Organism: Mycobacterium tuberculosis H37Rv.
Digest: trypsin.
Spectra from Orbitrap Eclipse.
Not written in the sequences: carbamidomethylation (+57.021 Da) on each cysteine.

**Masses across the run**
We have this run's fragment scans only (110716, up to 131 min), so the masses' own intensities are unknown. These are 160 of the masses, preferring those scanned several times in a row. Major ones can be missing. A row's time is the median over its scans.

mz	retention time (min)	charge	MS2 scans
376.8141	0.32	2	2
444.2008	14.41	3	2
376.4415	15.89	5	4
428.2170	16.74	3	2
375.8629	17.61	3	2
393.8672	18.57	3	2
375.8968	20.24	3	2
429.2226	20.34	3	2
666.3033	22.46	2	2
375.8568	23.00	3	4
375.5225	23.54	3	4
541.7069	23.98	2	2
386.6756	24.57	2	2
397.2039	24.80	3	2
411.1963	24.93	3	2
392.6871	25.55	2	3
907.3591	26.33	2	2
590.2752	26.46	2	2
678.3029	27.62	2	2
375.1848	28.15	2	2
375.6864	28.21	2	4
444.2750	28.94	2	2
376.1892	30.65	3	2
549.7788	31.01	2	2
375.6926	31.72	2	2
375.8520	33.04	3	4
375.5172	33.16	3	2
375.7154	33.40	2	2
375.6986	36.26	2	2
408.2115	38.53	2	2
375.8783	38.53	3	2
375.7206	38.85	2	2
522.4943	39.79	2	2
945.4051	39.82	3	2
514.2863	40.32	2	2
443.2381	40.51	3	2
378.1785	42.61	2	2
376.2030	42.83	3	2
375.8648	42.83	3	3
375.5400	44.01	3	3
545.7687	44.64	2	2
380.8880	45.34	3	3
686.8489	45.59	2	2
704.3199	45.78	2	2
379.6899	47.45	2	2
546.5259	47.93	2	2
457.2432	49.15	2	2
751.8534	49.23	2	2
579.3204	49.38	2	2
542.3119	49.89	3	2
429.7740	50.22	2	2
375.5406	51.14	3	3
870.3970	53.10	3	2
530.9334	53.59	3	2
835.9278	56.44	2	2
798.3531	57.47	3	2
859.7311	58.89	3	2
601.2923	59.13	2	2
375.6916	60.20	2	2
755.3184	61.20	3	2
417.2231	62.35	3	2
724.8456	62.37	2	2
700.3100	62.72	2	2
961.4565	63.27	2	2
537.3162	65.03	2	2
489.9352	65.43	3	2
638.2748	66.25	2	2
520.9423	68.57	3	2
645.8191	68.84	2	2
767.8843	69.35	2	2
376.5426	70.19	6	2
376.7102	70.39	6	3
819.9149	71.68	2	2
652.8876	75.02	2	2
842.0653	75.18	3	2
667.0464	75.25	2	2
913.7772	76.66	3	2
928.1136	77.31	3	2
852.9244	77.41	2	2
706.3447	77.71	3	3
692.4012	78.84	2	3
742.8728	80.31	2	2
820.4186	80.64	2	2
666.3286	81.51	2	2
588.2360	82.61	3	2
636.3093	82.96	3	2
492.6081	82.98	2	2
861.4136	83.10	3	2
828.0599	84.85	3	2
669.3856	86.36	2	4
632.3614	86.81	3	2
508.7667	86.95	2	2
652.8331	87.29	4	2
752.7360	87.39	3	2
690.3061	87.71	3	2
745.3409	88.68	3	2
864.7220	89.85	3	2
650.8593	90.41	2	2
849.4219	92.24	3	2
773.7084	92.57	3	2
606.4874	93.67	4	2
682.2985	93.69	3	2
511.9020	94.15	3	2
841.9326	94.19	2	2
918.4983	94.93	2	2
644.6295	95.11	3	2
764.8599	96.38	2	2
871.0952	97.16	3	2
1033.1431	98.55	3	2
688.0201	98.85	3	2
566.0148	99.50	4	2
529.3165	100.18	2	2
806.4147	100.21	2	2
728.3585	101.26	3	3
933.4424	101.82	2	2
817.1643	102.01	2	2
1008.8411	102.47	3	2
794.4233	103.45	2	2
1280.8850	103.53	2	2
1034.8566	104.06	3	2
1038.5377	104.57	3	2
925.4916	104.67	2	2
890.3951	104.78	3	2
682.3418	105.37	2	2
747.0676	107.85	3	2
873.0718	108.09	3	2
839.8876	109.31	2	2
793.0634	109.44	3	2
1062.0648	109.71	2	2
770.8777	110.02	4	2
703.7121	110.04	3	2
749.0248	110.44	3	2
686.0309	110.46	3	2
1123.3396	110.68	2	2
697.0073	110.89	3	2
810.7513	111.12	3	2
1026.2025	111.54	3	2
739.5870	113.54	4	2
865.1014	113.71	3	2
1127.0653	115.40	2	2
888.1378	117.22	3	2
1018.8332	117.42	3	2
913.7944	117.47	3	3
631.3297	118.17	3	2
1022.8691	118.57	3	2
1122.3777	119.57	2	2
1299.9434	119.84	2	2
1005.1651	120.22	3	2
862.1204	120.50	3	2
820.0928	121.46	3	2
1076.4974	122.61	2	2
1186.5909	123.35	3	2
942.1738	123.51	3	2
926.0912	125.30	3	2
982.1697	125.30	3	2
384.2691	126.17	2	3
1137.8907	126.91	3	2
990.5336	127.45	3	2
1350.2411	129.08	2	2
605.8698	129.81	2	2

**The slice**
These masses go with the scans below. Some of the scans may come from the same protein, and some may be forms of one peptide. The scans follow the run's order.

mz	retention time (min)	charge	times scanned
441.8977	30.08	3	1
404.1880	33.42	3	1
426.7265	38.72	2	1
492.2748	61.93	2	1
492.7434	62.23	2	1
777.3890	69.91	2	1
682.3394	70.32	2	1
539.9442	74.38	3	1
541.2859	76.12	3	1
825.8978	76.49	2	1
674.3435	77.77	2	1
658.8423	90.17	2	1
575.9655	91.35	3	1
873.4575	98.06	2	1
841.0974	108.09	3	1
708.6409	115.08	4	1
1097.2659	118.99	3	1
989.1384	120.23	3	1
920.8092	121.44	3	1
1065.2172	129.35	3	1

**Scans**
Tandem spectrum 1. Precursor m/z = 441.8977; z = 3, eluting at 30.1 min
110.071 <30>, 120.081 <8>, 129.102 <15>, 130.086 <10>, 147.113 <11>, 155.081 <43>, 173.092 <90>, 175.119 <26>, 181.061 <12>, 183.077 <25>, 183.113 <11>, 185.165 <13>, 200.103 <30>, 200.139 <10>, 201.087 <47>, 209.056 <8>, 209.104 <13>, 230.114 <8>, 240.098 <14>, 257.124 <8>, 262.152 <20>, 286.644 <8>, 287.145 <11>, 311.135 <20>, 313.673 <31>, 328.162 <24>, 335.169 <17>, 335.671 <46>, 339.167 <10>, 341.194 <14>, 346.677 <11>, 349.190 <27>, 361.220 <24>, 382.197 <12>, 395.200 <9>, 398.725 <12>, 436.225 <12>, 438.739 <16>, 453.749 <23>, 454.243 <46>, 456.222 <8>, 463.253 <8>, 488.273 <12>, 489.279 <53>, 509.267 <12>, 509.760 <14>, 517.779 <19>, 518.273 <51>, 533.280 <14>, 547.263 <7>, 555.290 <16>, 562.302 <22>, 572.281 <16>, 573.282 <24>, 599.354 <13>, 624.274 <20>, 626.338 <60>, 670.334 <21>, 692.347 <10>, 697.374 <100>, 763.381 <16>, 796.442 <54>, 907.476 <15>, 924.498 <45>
Marked peaks: 175.12 [y1], 262.15 [y2], 361.22 [y3], 489.28 [y4], 626.34 [y5], 313.67 [y5++], 697.37 [y6], 349.19 [y6++], 796.44 [y7], 398.73 [y7++], 924.50 [y8], 562.30 [y10++], 201.09 [b2], 907.48 [y8-NH3], 453.75 [y8-H2O++], 454.24 [y8-NH3++], 517.78 [y9-H2O++], 518.27 [y9-NH3++], 183.08 [b2-H2O], 173.09 [a2], 436.23 [p-NH3+++], 200.10 [internal AQ], 209.10 [internal AH], 257.12 [internal QQ], 328.16 [internal AQQ], 110.07 [immonium H]
Top candidate: AEAQQVAHQVSR
Confidence: high, 99%
Could also be: none in contention

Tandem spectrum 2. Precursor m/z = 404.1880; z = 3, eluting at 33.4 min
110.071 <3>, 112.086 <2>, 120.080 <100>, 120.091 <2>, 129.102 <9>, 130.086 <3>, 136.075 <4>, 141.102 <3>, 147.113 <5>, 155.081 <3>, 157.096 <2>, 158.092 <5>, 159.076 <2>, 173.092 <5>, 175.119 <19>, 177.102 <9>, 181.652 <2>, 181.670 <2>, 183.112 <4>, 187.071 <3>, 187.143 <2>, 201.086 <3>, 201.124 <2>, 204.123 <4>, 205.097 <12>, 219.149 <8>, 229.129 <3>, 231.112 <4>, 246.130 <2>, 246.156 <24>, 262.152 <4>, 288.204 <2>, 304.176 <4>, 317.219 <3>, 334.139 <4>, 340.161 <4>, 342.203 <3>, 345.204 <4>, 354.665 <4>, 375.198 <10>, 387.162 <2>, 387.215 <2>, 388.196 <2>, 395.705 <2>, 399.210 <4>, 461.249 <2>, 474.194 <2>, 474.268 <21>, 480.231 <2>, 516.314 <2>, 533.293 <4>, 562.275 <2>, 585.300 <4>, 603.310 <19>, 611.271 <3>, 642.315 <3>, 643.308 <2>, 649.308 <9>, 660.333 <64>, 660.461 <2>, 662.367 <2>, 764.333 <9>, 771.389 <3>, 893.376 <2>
Marked peaks: 175.12 [y1], 262.15 [y2], 399.21 [y3], 562.28 [y4], 649.31 [y5], 764.33 [y6], 893.38 [y7], 158.09 [y1-NH3], 474.19 [y8-NH3++], 229.13 [b2-H2O], 219.15 [a2], 110.07 [immonium H], 112.09 [immonium R-NH3], 120.08 [immonium F], 136.08 [immonium Y]
Top candidate: FVAEDSYHSR
Confidence: high, 99%
Could also be: none in contention
Likely co-fragmented peptide: FGEVEAR [z=2] - 205.10 [b2], 246.16 [y2], 334.14 [b3], 375.20 [y3], 474.27 [y4], 603.31 [y5], 660.33 [y6]

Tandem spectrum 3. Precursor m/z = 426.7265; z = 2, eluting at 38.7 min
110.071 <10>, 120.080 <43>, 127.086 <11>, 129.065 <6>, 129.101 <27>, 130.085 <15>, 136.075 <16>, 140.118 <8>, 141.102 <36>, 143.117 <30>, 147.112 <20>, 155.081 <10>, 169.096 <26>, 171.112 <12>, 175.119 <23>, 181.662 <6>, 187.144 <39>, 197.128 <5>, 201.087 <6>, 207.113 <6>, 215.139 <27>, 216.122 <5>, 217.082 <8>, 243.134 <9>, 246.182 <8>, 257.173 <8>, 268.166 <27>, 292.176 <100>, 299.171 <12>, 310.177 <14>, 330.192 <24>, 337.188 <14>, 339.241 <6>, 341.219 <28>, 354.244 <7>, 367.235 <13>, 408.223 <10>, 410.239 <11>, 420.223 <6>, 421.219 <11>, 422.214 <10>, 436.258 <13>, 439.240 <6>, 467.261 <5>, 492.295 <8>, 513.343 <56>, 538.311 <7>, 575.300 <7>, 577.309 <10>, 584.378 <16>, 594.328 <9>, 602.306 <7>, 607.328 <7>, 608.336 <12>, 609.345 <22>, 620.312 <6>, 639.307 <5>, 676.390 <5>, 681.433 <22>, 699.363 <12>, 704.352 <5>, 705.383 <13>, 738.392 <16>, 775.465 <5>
Marked peaks: 147.11 [y1], 705.38 [y7], 129.10 [y1-H2O], 130.09 [y1-NH3], 207.11 [a2], 120.08 [immonium F]
Top candidate: FSETGAIK
Confidence: fairly high, 90%
Could also be: none in contention

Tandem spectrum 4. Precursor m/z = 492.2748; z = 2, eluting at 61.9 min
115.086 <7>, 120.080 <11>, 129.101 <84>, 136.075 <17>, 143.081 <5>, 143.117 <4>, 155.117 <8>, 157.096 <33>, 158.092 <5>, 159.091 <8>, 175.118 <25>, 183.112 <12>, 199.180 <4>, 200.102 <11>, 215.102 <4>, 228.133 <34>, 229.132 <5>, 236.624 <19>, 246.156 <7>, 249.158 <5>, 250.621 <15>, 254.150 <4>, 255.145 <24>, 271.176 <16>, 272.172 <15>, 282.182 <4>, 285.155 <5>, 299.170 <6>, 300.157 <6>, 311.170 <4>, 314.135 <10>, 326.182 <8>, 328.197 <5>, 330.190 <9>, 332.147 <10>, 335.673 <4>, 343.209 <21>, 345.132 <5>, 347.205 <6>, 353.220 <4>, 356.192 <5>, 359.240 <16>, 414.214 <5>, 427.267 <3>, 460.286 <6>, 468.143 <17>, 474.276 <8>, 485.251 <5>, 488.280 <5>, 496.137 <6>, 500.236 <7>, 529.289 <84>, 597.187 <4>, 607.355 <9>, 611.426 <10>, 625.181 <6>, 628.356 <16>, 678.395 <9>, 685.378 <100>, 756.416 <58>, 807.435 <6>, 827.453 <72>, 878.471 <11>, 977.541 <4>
Marked peaks: 175.12 [y1], 272.17 [y2], 343.21 [y3], 529.29 [y4], 628.36 [y5], 685.38 [y6], 756.42 [y7], 827.45 [y8], 157.10 [b2], 228.13 [b3], 299.17 [b4], 356.19 [b5], 158.09 [y1-NH3], 255.15 [y2-NH3], 326.18 [y3-NH3], 129.10 [a2], 271.18 [a4], 328.20 [a5], 115.09 [internal AA-CO], 143.08 [internal AA], 200.10 [internal AAG], 414.21 [internal AGVW], 159.09 [immonium W]
Top candidate: GVAAGVWAPR
Confidence: high, 99%
Could also be: none in contention
Likely co-fragmented peptide: HGHPAVAEAFLATR [z=3] - 332.15 [b3], 347.21 [y3], 460.29 [y4], 500.24 [b5], 607.36 [y5], 678.40 [y6], 807.44 [y7], 878.47 [y8], 977.54 [y9]

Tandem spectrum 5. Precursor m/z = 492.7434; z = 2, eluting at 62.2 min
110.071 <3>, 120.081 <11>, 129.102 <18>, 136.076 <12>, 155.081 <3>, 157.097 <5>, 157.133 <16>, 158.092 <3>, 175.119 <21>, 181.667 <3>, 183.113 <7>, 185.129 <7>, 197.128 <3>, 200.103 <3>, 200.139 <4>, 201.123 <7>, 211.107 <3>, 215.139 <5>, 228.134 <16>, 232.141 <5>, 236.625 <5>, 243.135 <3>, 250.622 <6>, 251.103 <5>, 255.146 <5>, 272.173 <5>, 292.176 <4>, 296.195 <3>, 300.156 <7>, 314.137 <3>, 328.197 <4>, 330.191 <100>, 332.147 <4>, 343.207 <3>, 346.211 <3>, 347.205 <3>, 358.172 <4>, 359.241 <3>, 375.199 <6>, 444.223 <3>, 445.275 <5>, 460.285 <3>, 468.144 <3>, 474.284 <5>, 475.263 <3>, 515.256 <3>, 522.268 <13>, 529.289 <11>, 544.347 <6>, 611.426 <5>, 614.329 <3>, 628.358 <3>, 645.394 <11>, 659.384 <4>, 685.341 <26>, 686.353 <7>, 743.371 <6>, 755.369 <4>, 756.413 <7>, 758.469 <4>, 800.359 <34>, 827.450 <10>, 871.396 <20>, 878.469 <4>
Marked peaks: 175.12 [y1], 375.20 [y3], 522.27 [y4], 800.36 [y6], 871.40 [y7], 185.13 [b2], 300.16 [b3], 158.09 [y1-NH3], 358.17 [y3-NH3], 157.13 [a2], 120.08 [immonium F], 136.08 [immonium Y]
Top candidate: LADYFAER
Confidence: high, 99%
Could also be: none in contention
Likely co-fragmented peptide: GVAAGVWAPR [z=2] - 157.10 [b2], 228.13 [b3], 272.17 [y2], 343.21 [y3], 529.29 [y4], 628.36 [y5], 756.41 [y7], 827.45 [y8]

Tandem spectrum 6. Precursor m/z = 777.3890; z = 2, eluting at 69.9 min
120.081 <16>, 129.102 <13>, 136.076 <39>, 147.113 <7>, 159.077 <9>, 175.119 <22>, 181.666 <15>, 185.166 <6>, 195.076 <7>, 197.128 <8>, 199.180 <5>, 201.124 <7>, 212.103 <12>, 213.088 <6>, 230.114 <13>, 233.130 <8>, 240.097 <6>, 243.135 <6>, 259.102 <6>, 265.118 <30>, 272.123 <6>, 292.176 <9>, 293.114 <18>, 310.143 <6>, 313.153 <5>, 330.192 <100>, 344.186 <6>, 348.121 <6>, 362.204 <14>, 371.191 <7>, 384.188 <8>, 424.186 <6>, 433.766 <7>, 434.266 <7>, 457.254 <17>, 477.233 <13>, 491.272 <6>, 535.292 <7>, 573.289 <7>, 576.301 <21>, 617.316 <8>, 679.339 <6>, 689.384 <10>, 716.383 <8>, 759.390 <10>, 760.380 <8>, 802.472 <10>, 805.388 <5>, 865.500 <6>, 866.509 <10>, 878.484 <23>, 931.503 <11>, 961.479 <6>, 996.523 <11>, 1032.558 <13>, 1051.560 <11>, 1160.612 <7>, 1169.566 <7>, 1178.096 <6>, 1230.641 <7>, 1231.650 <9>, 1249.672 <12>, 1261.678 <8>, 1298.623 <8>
Marked peaks: 147.11 [y1], 362.20 [y4], 477.23 [y5], 576.30 [y6], 689.38 [y7], 802.47 [y8], 931.50 [y9], 1032.56 [y10], 1160.61 [y12], 1261.68 [y13], 293.11 [b2], 129.10 [y1-H2O], 457.25 [y9-H2O++], 265.12 [a2], 212.10 [internal TGA-H2O], 230.11 [internal TGA], 272.12 [internal VDG], 136.08 [immonium Y]
Top candidate: YETGATELIVDGTGK
Confidence: high, 99%
Could also be: none in contention

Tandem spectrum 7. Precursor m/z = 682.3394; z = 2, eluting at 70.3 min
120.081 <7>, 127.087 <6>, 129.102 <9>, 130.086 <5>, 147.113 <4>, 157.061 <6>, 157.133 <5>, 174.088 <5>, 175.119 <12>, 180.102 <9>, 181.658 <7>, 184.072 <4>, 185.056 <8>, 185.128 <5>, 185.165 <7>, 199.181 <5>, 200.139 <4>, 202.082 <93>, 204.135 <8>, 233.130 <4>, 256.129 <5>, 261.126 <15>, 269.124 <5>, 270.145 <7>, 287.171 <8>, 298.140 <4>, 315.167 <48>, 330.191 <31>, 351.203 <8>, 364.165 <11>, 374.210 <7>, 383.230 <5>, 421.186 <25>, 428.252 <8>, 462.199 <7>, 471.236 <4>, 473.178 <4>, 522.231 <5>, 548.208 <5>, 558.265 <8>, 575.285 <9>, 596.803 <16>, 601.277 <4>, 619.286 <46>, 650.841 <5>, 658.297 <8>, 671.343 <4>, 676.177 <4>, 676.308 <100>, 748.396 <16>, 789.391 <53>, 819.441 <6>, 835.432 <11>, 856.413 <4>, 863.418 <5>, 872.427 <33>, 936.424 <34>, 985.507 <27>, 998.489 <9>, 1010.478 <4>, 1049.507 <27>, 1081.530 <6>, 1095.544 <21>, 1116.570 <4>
Marked peaks: 147.11 [y1], 204.14 [y2], 364.17 [y3], 421.19 [y4], 522.23 [y5], 619.29 [y6], 676.31 [y7], 789.39 [y8], 936.42 [y9], 1049.51 [y10], 202.08 [b2], 315.17 [b3], 428.25 [b4], 575.29 [b5], 129.10 [y1-H2O], 130.09 [y1-NH3], 601.28 [y6-H2O], 658.30 [y7-H2O], 872.43 [y9-CH4SO], 985.51 [y10-CH4SO], 184.07 [b2-H2O], 185.06 [b2-NH3], 298.14 [b3-NH3], 558.27 [b5-NH3], 671.34 [b6-NH3], 174.09 [a2], 287.17 [a3], 233.13 [internal LM[Oxidation]-CO], 256.13 [internal GPT], 261.13 [internal LM[Oxidation]], 374.21 [internal ILM[Oxidation]], 473.18 [internal PTGCG]
Top candidate: SNILM[Oxidation]LGPTGCGK
Confidence: high, 99%
Could also be: none in contention

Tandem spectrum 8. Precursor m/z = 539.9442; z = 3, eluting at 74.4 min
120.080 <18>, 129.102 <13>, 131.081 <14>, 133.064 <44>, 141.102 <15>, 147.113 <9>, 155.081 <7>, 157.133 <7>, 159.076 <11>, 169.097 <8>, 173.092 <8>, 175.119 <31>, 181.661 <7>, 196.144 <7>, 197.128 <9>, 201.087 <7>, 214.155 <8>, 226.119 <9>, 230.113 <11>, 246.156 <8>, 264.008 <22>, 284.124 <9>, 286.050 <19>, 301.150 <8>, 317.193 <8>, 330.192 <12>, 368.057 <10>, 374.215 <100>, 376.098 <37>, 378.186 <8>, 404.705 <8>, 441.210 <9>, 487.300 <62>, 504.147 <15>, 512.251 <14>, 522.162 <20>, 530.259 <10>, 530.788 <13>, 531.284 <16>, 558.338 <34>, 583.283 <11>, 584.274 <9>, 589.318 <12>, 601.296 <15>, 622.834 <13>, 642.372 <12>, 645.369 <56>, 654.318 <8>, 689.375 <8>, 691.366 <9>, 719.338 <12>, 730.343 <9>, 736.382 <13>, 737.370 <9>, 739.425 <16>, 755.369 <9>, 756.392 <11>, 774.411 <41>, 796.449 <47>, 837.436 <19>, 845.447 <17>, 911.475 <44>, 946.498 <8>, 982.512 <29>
Marked peaks: 175.12 [y1], 246.16 [y2], 317.19 [y3], 374.22 [y4], 487.30 [y5], 558.34 [y6], 645.37 [y7], 774.41 [y8], 845.45 [y9], 946.50 [y10], 159.08 [b2], 530.26 [b6], 601.30 [b7], 756.39 [y8-H2O], 441.21 [b5-H2O], 512.25 [b6-H2O], 583.28 [b7-H2O], 584.27 [b7-NH3], 654.32 [b8-H2O], 755.37 [b9-H2O], 131.08 [a2], 155.08 [internal AT-H2O], 173.09 [internal AT], 201.09 [internal AE], 230.11 [internal TQ], 301.15 [internal ATQ]
Top candidate: SATQAAAATAESALGAAR
Confidence: high, 99%
Could also be: none in contention

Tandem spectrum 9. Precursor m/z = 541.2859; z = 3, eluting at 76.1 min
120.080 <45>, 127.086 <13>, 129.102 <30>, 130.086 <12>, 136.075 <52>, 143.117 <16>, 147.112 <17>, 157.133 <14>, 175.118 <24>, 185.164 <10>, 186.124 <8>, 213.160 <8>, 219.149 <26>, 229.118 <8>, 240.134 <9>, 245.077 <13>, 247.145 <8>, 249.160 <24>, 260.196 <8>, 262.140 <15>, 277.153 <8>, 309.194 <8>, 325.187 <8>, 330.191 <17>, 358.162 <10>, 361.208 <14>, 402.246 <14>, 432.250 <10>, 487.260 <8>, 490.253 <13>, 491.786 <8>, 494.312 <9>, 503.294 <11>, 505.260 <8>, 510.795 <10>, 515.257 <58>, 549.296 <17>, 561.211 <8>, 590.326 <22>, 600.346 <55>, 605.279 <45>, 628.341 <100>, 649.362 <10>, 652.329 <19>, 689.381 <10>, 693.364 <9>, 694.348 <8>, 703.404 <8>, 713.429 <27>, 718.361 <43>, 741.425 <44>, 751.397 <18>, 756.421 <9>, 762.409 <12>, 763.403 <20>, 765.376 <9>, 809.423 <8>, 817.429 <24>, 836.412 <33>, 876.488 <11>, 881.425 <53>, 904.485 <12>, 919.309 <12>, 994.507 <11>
Marked peaks: 147.11 [y1], 262.14 [y2], 361.21 [y3], 490.25 [y4], 605.28 [y5], 718.36 [y6], 881.43 [y7], 994.51 [y8], 515.26 [b5], 628.34 [b6], 741.43 [b7], 904.49 [b8], 129.10 [y1-H2O], 130.09 [y1-NH3], 487.26 [a5], 600.35 [a6], 713.43 [a7], 876.49 [a8], 358.16 [internal IDE], 136.08 [immonium Y]
Top candidate: RAETGIIYIDEVDK
Confidence: high, 99%
Could also be: none in contention

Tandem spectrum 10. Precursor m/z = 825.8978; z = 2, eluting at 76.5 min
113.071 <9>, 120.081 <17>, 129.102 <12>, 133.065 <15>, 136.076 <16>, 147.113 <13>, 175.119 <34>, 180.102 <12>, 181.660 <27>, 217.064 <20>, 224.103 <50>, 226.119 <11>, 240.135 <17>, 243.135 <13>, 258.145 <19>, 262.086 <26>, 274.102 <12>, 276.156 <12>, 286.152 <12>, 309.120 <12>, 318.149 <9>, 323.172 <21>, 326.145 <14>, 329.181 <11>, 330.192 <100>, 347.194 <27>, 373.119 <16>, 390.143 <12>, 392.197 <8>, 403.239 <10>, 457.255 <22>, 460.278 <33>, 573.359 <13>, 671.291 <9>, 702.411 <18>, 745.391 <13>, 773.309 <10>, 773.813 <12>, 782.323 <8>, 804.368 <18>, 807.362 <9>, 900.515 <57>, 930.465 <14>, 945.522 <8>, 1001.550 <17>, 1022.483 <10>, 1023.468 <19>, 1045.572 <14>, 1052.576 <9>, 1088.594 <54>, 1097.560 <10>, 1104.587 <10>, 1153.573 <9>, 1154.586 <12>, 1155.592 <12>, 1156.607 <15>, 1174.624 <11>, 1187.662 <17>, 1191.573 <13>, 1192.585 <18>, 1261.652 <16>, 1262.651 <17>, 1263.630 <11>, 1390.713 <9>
Marked peaks: 147.11 [y1], 276.16 [y2], 347.19 [y3], 460.28 [y4], 573.36 [y5], 702.41 [y6], 1045.57 [y9], 1174.62 [y10], 1261.65 [y11], 262.09 [b2], 390.14 [b3], 129.10 [y1-H2O], 258.15 [y2-H2O], 329.18 [y3-H2O], 1156.61 [y10-H2O], 326.15 [b3-CH4SO], 373.12 [b3-NH3], 1262.65 [y11 13C]
Top candidate: M[Oxidation]NQSETEIEILAEK
Confidence: high, 99%
Could also be: none in contention

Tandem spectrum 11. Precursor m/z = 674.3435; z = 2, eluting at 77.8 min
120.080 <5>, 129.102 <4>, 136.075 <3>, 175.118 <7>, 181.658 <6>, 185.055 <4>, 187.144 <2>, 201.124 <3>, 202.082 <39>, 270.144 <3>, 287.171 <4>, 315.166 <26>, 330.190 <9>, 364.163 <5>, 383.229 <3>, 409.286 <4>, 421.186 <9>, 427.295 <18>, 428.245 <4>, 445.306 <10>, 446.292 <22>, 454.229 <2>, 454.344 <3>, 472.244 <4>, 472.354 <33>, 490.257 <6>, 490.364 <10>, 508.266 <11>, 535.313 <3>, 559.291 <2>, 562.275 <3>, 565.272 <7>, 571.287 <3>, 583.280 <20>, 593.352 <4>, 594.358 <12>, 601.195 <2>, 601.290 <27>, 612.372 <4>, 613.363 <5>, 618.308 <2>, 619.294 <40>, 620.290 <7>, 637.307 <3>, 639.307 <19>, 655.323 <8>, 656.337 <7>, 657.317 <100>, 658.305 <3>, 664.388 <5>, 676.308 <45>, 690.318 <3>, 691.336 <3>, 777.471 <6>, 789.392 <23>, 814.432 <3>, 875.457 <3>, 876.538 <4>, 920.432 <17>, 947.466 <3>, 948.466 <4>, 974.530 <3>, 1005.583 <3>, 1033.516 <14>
Relative to scan 7, the neutral mass is about 15.99 Da lighter. Recurring here: that scan's b2, b3, y3, y4, y7 and y8. Moved by the same mass: scan 7's b5 to 559.29, y9 to 920.43, y10 to 1033.52.
Marked peaks: 364.16 [y3], 421.19 [y4], 676.31 [y7], 789.39 [y8], 920.43 [y9], 1033.52 [y10], 202.08 [b2], 315.17 [b3], 559.29 [b5], 129.10 [y1-H2O], 185.06 [b2-NH3], 287.17 [a3]
Top candidate: SNILMLGPTGCGK
Confidence: high, 99%
Could also be: none in contention

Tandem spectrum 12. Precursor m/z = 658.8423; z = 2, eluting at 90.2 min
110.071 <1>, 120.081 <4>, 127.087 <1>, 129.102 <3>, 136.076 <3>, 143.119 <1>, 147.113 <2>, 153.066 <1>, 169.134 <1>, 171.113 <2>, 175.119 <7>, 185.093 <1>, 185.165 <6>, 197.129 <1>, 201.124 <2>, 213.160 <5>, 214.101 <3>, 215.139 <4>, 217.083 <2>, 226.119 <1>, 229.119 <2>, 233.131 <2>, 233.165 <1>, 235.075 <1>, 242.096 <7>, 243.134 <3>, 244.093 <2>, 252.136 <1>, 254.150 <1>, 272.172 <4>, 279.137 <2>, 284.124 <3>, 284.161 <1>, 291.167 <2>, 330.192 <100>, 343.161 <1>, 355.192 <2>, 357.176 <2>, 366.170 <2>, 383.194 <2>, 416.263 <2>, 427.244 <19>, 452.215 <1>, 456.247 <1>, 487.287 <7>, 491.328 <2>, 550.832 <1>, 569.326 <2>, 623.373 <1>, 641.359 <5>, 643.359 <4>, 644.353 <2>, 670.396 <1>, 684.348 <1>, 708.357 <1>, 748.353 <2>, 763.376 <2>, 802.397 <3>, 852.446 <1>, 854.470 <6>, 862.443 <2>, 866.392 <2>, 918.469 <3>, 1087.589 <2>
Marked peaks: 279.14 [y2], 366.17 [y3], 748.35 [y7], 213.16 [b2], 569.33 [b5], 852.45 [b8], 215.14 [y2-CH4SO], 185.17 [a2]
Top candidate: VLLDQPADVSM[Oxidation]L
Confidence: fairly high, 90%
Could also be: none in contention

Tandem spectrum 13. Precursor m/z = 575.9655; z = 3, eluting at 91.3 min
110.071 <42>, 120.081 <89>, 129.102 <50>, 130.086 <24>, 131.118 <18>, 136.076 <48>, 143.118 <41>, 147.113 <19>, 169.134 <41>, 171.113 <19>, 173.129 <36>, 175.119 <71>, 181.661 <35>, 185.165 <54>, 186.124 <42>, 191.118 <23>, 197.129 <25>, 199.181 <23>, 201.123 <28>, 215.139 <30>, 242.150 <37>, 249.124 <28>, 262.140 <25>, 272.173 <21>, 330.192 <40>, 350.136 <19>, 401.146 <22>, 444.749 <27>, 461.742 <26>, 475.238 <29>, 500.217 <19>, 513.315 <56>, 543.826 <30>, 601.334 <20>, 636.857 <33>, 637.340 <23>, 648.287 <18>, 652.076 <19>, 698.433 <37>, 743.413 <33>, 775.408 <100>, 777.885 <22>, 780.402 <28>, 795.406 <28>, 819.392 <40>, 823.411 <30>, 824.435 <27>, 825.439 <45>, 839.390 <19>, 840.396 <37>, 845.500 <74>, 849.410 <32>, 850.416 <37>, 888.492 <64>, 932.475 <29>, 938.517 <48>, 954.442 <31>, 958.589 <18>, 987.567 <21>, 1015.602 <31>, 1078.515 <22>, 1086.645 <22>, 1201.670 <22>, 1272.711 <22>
Marked peaks: 175.12 [y1], 775.41 [y7], 888.49 [y8], 444.75 [y8++], 987.57 [y9], 249.12 [a2], 350.14 [internal EGY], 120.08 [immonium F], 136.08 [immonium Y]
Top candidate: EFLEGYVIGQDTAKR
Confidence: fairly high, 90%
Could also be: none in contention

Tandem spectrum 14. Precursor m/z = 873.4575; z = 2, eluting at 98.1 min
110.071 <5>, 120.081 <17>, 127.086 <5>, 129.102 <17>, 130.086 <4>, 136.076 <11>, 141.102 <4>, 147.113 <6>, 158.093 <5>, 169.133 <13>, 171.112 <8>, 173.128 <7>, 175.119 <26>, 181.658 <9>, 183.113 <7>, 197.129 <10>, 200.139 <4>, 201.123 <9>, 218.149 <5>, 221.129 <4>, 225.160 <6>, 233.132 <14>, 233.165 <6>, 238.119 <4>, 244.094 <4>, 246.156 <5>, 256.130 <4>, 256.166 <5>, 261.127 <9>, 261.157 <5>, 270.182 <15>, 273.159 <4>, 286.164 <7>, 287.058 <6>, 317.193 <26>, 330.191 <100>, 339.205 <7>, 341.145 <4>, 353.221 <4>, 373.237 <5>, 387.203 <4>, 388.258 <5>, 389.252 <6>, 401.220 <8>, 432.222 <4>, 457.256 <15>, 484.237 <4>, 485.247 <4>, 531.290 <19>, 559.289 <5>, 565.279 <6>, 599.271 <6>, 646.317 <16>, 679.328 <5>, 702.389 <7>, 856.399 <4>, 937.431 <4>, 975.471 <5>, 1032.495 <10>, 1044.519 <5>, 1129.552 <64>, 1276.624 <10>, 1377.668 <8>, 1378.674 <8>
Marked peaks: 175.12 [y1], 246.16 [y2], 317.19 [y3], 432.22 [y4], 531.29 [y5], 646.32 [y6], 975.47 [y9], 1032.50 [y10], 1129.55 [y11], 565.28 [y11++], 1276.62 [y12], 1377.67 [y13], 171.11 [b2], 270.18 [b3], 158.09 [y1-NH3], 238.12 [internal PGT-H2O], 256.13 [internal PGT], 256.17 [internal GVV], 599.27 [internal PGTLDD], 120.08 [immonium F], 1378.67 [y13 13C]
Top candidate: IGVVTFPGTLDDVDAAR
Confidence: high, 99%
Could also be: none in contention

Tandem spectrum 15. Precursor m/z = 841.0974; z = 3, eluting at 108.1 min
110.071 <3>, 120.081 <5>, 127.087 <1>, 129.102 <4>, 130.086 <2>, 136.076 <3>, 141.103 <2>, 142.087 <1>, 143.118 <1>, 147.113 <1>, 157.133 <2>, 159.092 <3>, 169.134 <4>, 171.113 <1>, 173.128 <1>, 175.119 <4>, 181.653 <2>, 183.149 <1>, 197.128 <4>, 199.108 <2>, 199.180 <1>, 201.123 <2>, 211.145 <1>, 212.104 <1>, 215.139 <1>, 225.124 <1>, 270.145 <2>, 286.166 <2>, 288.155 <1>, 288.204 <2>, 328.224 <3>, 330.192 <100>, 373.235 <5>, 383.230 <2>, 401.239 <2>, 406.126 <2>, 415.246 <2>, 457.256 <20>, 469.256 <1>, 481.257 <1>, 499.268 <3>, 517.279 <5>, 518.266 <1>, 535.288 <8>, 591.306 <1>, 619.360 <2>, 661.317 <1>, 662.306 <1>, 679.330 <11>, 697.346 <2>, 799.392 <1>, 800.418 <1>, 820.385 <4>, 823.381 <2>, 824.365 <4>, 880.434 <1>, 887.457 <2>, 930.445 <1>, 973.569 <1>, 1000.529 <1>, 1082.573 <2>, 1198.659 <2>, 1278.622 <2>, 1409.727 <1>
Marked peaks: 147.11 [y1], 887.46 [y8], 1000.53 [y9], 1278.62 [y11], 129.10 [y1-H2O], 130.09 [y1-NH3], 201.12 [y2-NH3], 157.13 [a2], 136.08 [immonium Y]
Top candidate: AIMEEVLLPVM[Oxidation]YDIPSRDDVAK selected as M+1
Confidence: very low, 30%
Could also be: AIM[Oxidation]EEVLLPVMYDIPSRDDVAK selected as M+1 (very low, 30%)
These differ only in where the modification sits.

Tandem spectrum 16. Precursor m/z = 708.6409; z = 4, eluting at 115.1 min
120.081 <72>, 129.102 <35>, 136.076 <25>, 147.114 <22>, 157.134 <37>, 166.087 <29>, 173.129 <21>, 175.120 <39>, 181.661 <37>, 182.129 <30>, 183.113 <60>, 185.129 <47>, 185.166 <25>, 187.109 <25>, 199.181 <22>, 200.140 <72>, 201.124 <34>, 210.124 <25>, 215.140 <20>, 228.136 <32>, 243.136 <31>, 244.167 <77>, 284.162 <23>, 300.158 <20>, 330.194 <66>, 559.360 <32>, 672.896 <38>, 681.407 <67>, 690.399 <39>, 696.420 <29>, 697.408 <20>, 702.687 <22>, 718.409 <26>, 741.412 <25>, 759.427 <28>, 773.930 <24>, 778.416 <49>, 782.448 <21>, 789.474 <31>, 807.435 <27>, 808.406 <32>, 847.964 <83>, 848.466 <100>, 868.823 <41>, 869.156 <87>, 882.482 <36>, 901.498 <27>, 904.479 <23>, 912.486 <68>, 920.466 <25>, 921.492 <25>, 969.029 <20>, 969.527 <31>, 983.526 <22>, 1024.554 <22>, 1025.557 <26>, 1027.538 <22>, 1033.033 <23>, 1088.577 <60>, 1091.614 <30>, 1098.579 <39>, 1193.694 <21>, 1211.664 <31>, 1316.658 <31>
Marked peaks: 175.12 [y1], 559.36 [y5], 696.42 [y6], 882.48 [y7], 1098.58 [y9], 1211.66 [y10], 741.41 [y19+++], 868.82 [y23+++], 228.14 [b2], 681.41 [b7], 210.12 [b2-H2O], 200.14 [a2], 869.16 [y23+++ 13C]
Top candidate: QVPSVVALNKDELQVLDTWHTLGLR
Confidence: fairly high, 90%
Could also be: none in contention

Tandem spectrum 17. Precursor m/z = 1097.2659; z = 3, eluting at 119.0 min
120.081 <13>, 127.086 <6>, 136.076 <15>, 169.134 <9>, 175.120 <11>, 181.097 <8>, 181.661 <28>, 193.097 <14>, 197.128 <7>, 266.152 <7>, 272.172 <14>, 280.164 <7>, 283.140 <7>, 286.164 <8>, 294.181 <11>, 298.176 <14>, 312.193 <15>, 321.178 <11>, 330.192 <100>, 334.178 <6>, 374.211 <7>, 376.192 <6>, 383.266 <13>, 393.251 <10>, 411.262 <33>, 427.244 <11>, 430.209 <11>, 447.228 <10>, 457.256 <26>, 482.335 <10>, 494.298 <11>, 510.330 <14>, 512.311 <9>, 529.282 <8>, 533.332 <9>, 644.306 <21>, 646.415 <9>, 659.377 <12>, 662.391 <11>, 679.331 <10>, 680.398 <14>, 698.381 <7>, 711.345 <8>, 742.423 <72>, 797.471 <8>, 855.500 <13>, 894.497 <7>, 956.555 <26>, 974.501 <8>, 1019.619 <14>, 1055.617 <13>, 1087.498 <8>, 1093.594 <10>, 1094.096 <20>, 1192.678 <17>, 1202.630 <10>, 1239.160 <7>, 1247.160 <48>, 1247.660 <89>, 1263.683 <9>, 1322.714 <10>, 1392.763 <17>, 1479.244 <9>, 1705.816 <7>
Marked peaks: 175.12 [y1], 376.19 [y3], 447.23 [y4], 742.42 [y7], 855.50 [y8], 956.56 [y9], 1055.62 [y10], 1192.68 [y11], 1392.76 [y13], 1247.16 [y25++], 197.13 [b2], 298.18 [b3], 411.26 [b4], 510.33 [b5], 797.47 [b8], 430.21 [y4-NH3], 529.28 [y5-NH3], 974.50 [y19-NH3++], 280.16 [b3-H2O], 393.25 [b4-H2O], 680.40 [b7-H2O], 169.13 [a2], 383.27 [a4], 482.34 [a5], 283.14 [internal PGGA], 294.18 [internal PTI-H2O], 312.19 [internal PTI], 512.31 [internal PTIVT], 120.08 [immonium F], 1247.66 [y25++ 13C]
Top candidate: VPTIVTSVPGGAFVDISSAVAEHVTIPVVASNR
Confidence: fairly high, 90%
Could also be: none in contention

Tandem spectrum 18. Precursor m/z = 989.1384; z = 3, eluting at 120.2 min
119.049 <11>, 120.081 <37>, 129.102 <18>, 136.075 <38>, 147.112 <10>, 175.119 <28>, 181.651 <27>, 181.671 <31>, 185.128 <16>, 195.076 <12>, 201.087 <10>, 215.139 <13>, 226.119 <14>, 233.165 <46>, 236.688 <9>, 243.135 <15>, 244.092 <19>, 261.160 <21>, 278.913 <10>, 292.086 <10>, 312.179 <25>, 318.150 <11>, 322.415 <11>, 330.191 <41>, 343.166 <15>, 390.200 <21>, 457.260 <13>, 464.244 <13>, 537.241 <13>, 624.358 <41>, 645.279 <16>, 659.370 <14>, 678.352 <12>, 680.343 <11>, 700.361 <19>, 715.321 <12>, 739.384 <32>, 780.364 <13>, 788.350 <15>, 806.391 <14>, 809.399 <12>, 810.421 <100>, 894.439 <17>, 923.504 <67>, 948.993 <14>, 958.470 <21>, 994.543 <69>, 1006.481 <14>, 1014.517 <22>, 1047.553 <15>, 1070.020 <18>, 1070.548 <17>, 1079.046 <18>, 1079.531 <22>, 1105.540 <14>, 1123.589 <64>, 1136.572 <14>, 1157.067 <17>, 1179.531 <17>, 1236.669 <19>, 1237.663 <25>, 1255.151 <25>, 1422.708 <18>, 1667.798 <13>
Marked peaks: 175.12 [y1], 312.18 [y2], 624.36 [y5], 739.38 [y6], 810.42 [y7], 923.50 [y8], 994.54 [y9], 1123.59 [y10], 1236.67 [y11], 1014.52 [y18++], 1157.07 [y21++], 261.16 [b2], 390.20 [b3], 537.24 [b4], 1179.53 [b10], 1070.02 [y19-H2O++], 233.17 [a2], 185.13 [internal AL], 201.09 [internal EA], 215.14 [internal EL-CO], 243.14 [internal EL], 244.09 [internal DQ], 120.08 [immonium F], 1237.66 [y11 13C]
Top candidate: LFEM[Oxidation]DGVELEFTDDALEAIADQAIHR selected as M+1
Confidence: high, 99%
Could also be: none in contention

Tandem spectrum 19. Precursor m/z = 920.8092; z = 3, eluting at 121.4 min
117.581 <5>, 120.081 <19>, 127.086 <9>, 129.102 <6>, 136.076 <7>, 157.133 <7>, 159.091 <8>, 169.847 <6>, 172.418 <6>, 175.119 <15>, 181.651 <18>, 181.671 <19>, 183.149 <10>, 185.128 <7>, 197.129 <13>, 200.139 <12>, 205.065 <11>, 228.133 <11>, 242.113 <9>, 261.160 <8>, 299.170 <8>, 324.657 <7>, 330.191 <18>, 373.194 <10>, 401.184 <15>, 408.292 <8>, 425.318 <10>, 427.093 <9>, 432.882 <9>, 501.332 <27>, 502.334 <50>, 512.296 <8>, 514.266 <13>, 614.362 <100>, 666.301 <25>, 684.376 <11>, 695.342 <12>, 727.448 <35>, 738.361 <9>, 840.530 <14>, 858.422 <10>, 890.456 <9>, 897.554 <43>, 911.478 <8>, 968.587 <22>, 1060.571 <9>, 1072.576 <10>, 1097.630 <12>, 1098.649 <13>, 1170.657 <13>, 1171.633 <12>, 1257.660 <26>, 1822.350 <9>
Marked peaks: 175.12 [y1], 614.36 [y6], 727.45 [y7], 840.53 [y8], 897.55 [y9], 968.59 [y10], 1097.63 [y11], 1257.66 [y12], 205.07 [b2], 401.18 [b4], 514.27 [b5], 684.38 [b7], 299.17 [y6-NH3++], 157.13 [internal AL-CO], 185.13 [internal AL], 197.13 [internal PV], 200.14 [internal QV-CO], 228.13 [internal QV], 120.08 [immonium F]
Top candidate: GM[Oxidation]PVLGICNGFQVLCEAGLLPGALTR selected as M+1
Confidence: fairly high, 90%
Could also be: none in contention

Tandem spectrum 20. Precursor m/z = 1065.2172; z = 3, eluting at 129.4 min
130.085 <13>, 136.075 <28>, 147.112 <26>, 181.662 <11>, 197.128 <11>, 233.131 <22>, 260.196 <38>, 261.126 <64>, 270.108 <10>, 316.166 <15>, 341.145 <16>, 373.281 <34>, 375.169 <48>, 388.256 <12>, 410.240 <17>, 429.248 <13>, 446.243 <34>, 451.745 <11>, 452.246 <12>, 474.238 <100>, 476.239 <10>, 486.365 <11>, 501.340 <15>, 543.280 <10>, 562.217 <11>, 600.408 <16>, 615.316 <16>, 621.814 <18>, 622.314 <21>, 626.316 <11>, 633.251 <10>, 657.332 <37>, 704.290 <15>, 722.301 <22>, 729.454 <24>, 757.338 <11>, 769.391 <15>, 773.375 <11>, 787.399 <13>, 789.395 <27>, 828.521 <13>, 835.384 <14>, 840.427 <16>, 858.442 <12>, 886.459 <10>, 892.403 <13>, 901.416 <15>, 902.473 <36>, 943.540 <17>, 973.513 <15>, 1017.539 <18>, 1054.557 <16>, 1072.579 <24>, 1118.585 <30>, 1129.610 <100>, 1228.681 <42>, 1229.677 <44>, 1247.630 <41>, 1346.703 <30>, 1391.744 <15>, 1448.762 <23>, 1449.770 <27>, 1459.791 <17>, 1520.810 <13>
Marked peaks: 147.11 [y1], 260.20 [y2], 373.28 [y3], 486.37 [y4], 600.41 [y5], 729.45 [y6], 828.52 [y7], 943.54 [y8], 1072.58 [y9], 1129.61 [y10], 1228.68 [y11], 1391.74 [y12], 1448.76 [y13], 261.13 [b2], 375.17 [b3], 474.24 [b4], 789.40 [b7], 902.47 [b8], 973.51 [b9], 130.09 [y1-NH3], 197.13 [b2-CH4SO], 410.24 [b4-CH4SO], 233.13 [a2], 446.24 [a4], 316.17 [internal PFA], 429.25 [internal PFAI], 615.32 [internal PFAIAD], 136.08 [immonium Y], 1229.68 [y11 13C], 1449.77 [y13 13C]
Top candidate: M[Oxidation]LNVPFAIADATALTEAGYVGEDVENILLK
Confidence: high, 99%
Could also be: none in contention

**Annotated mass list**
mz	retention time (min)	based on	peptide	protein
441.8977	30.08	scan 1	AEAQQVAHQVSR	lpqD
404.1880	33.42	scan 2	FVAEDSYHSR	Possible flavoprotein (Q50616)
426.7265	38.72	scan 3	FSETGAIK	Possible flavoprotein (Q50616)
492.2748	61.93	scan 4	GVAAGVWAPR	Hydroxylase (O05773)
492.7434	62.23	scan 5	LADYFAER	fadH
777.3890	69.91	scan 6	YETGATELIVDGTGK	Possible flavoprotein (Q50616)
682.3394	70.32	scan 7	SNILM[Oxidation]LGPTGCGK	clpX
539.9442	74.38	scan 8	SATQAAAATAESALGAAR	Hydroxylase (O05773)
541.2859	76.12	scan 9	RAETGIIYIDEVDK	clpX
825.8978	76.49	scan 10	M[Oxidation]NQSETEIEILAEK	Hydroxylase (O05773)
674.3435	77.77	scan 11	SNILMLGPTGCGK	clpX
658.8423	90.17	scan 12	VLLDQPADVSM[Oxidation]L	Hydroxylase (O05773)
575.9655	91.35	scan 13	EFLEGYVIGQDTAKR	clpX
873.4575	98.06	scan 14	IGVVTFPGTLDDVDAAR	purQ
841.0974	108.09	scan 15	AIMEEVLLPVM[Oxidation]YDIPSRDDVAK selected as M+1 (only a guess)	clpX, if the peptide is right
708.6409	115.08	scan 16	QVPSVVALNKDELQVLDTWHTLGLR	Hydroxylase (O05773)
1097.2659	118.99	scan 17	VPTIVTSVPGGAFVDISSAVAEHVTIPVVASNR	fadH
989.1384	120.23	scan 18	LFEM[Oxidation]DGVELEFTDDALEAIADQAIHR selected as M+1	clpX
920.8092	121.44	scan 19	GM[Oxidation]PVLGICNGFQVLCEAGLLPGALTR selected as M+1	purQ
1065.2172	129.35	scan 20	M[Oxidation]LNVPFAIADATALTEAGYVGEDVENILLK	clpX

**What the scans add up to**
- Scans 2, 3 and 6: 3 peptides of Possible flavoprotein (Rv1817, Q50616). These scans cover residues 195-209, 218-225 and 308-317 of its 487 residues.
- Scans 4, 8, 10, 12 and 16: 5 peptides of Hydroxylase (Rv3094c, O05773). These scans cover residues 1-14, 109-118, 156-180, 260-277 and 365-376 of its 376 residues.
- Scans 5 and 17: 2 peptides of Probable NADPH dependent 2,4-dienoyl-CoA reductase FadH (2,4-dienoyl coenzyme A reductase) (4-enoyl-CoA reductase) (fadH, O50431). These scans cover residues 42-49 and 259-291 of its 674 residues.
- Scans 7, 9, 11, 13, 18 and 20: 5 peptides of ATP-dependent Clp protease ATP-binding subunit ClpX (clpX, P9WPB9). These scans cover residues 69-83, 115-127, 137-166, 177-190 and 340-365 of its 426 residues. Scan 15 may belong here too.
- Scans 14 and 19: 2 peptides of Phosphoribosylformylglycinamidine synthase subunit PurQ (purQ, P9WHL5). These scans cover residues 5-21 and 80-105 of its 224 residues.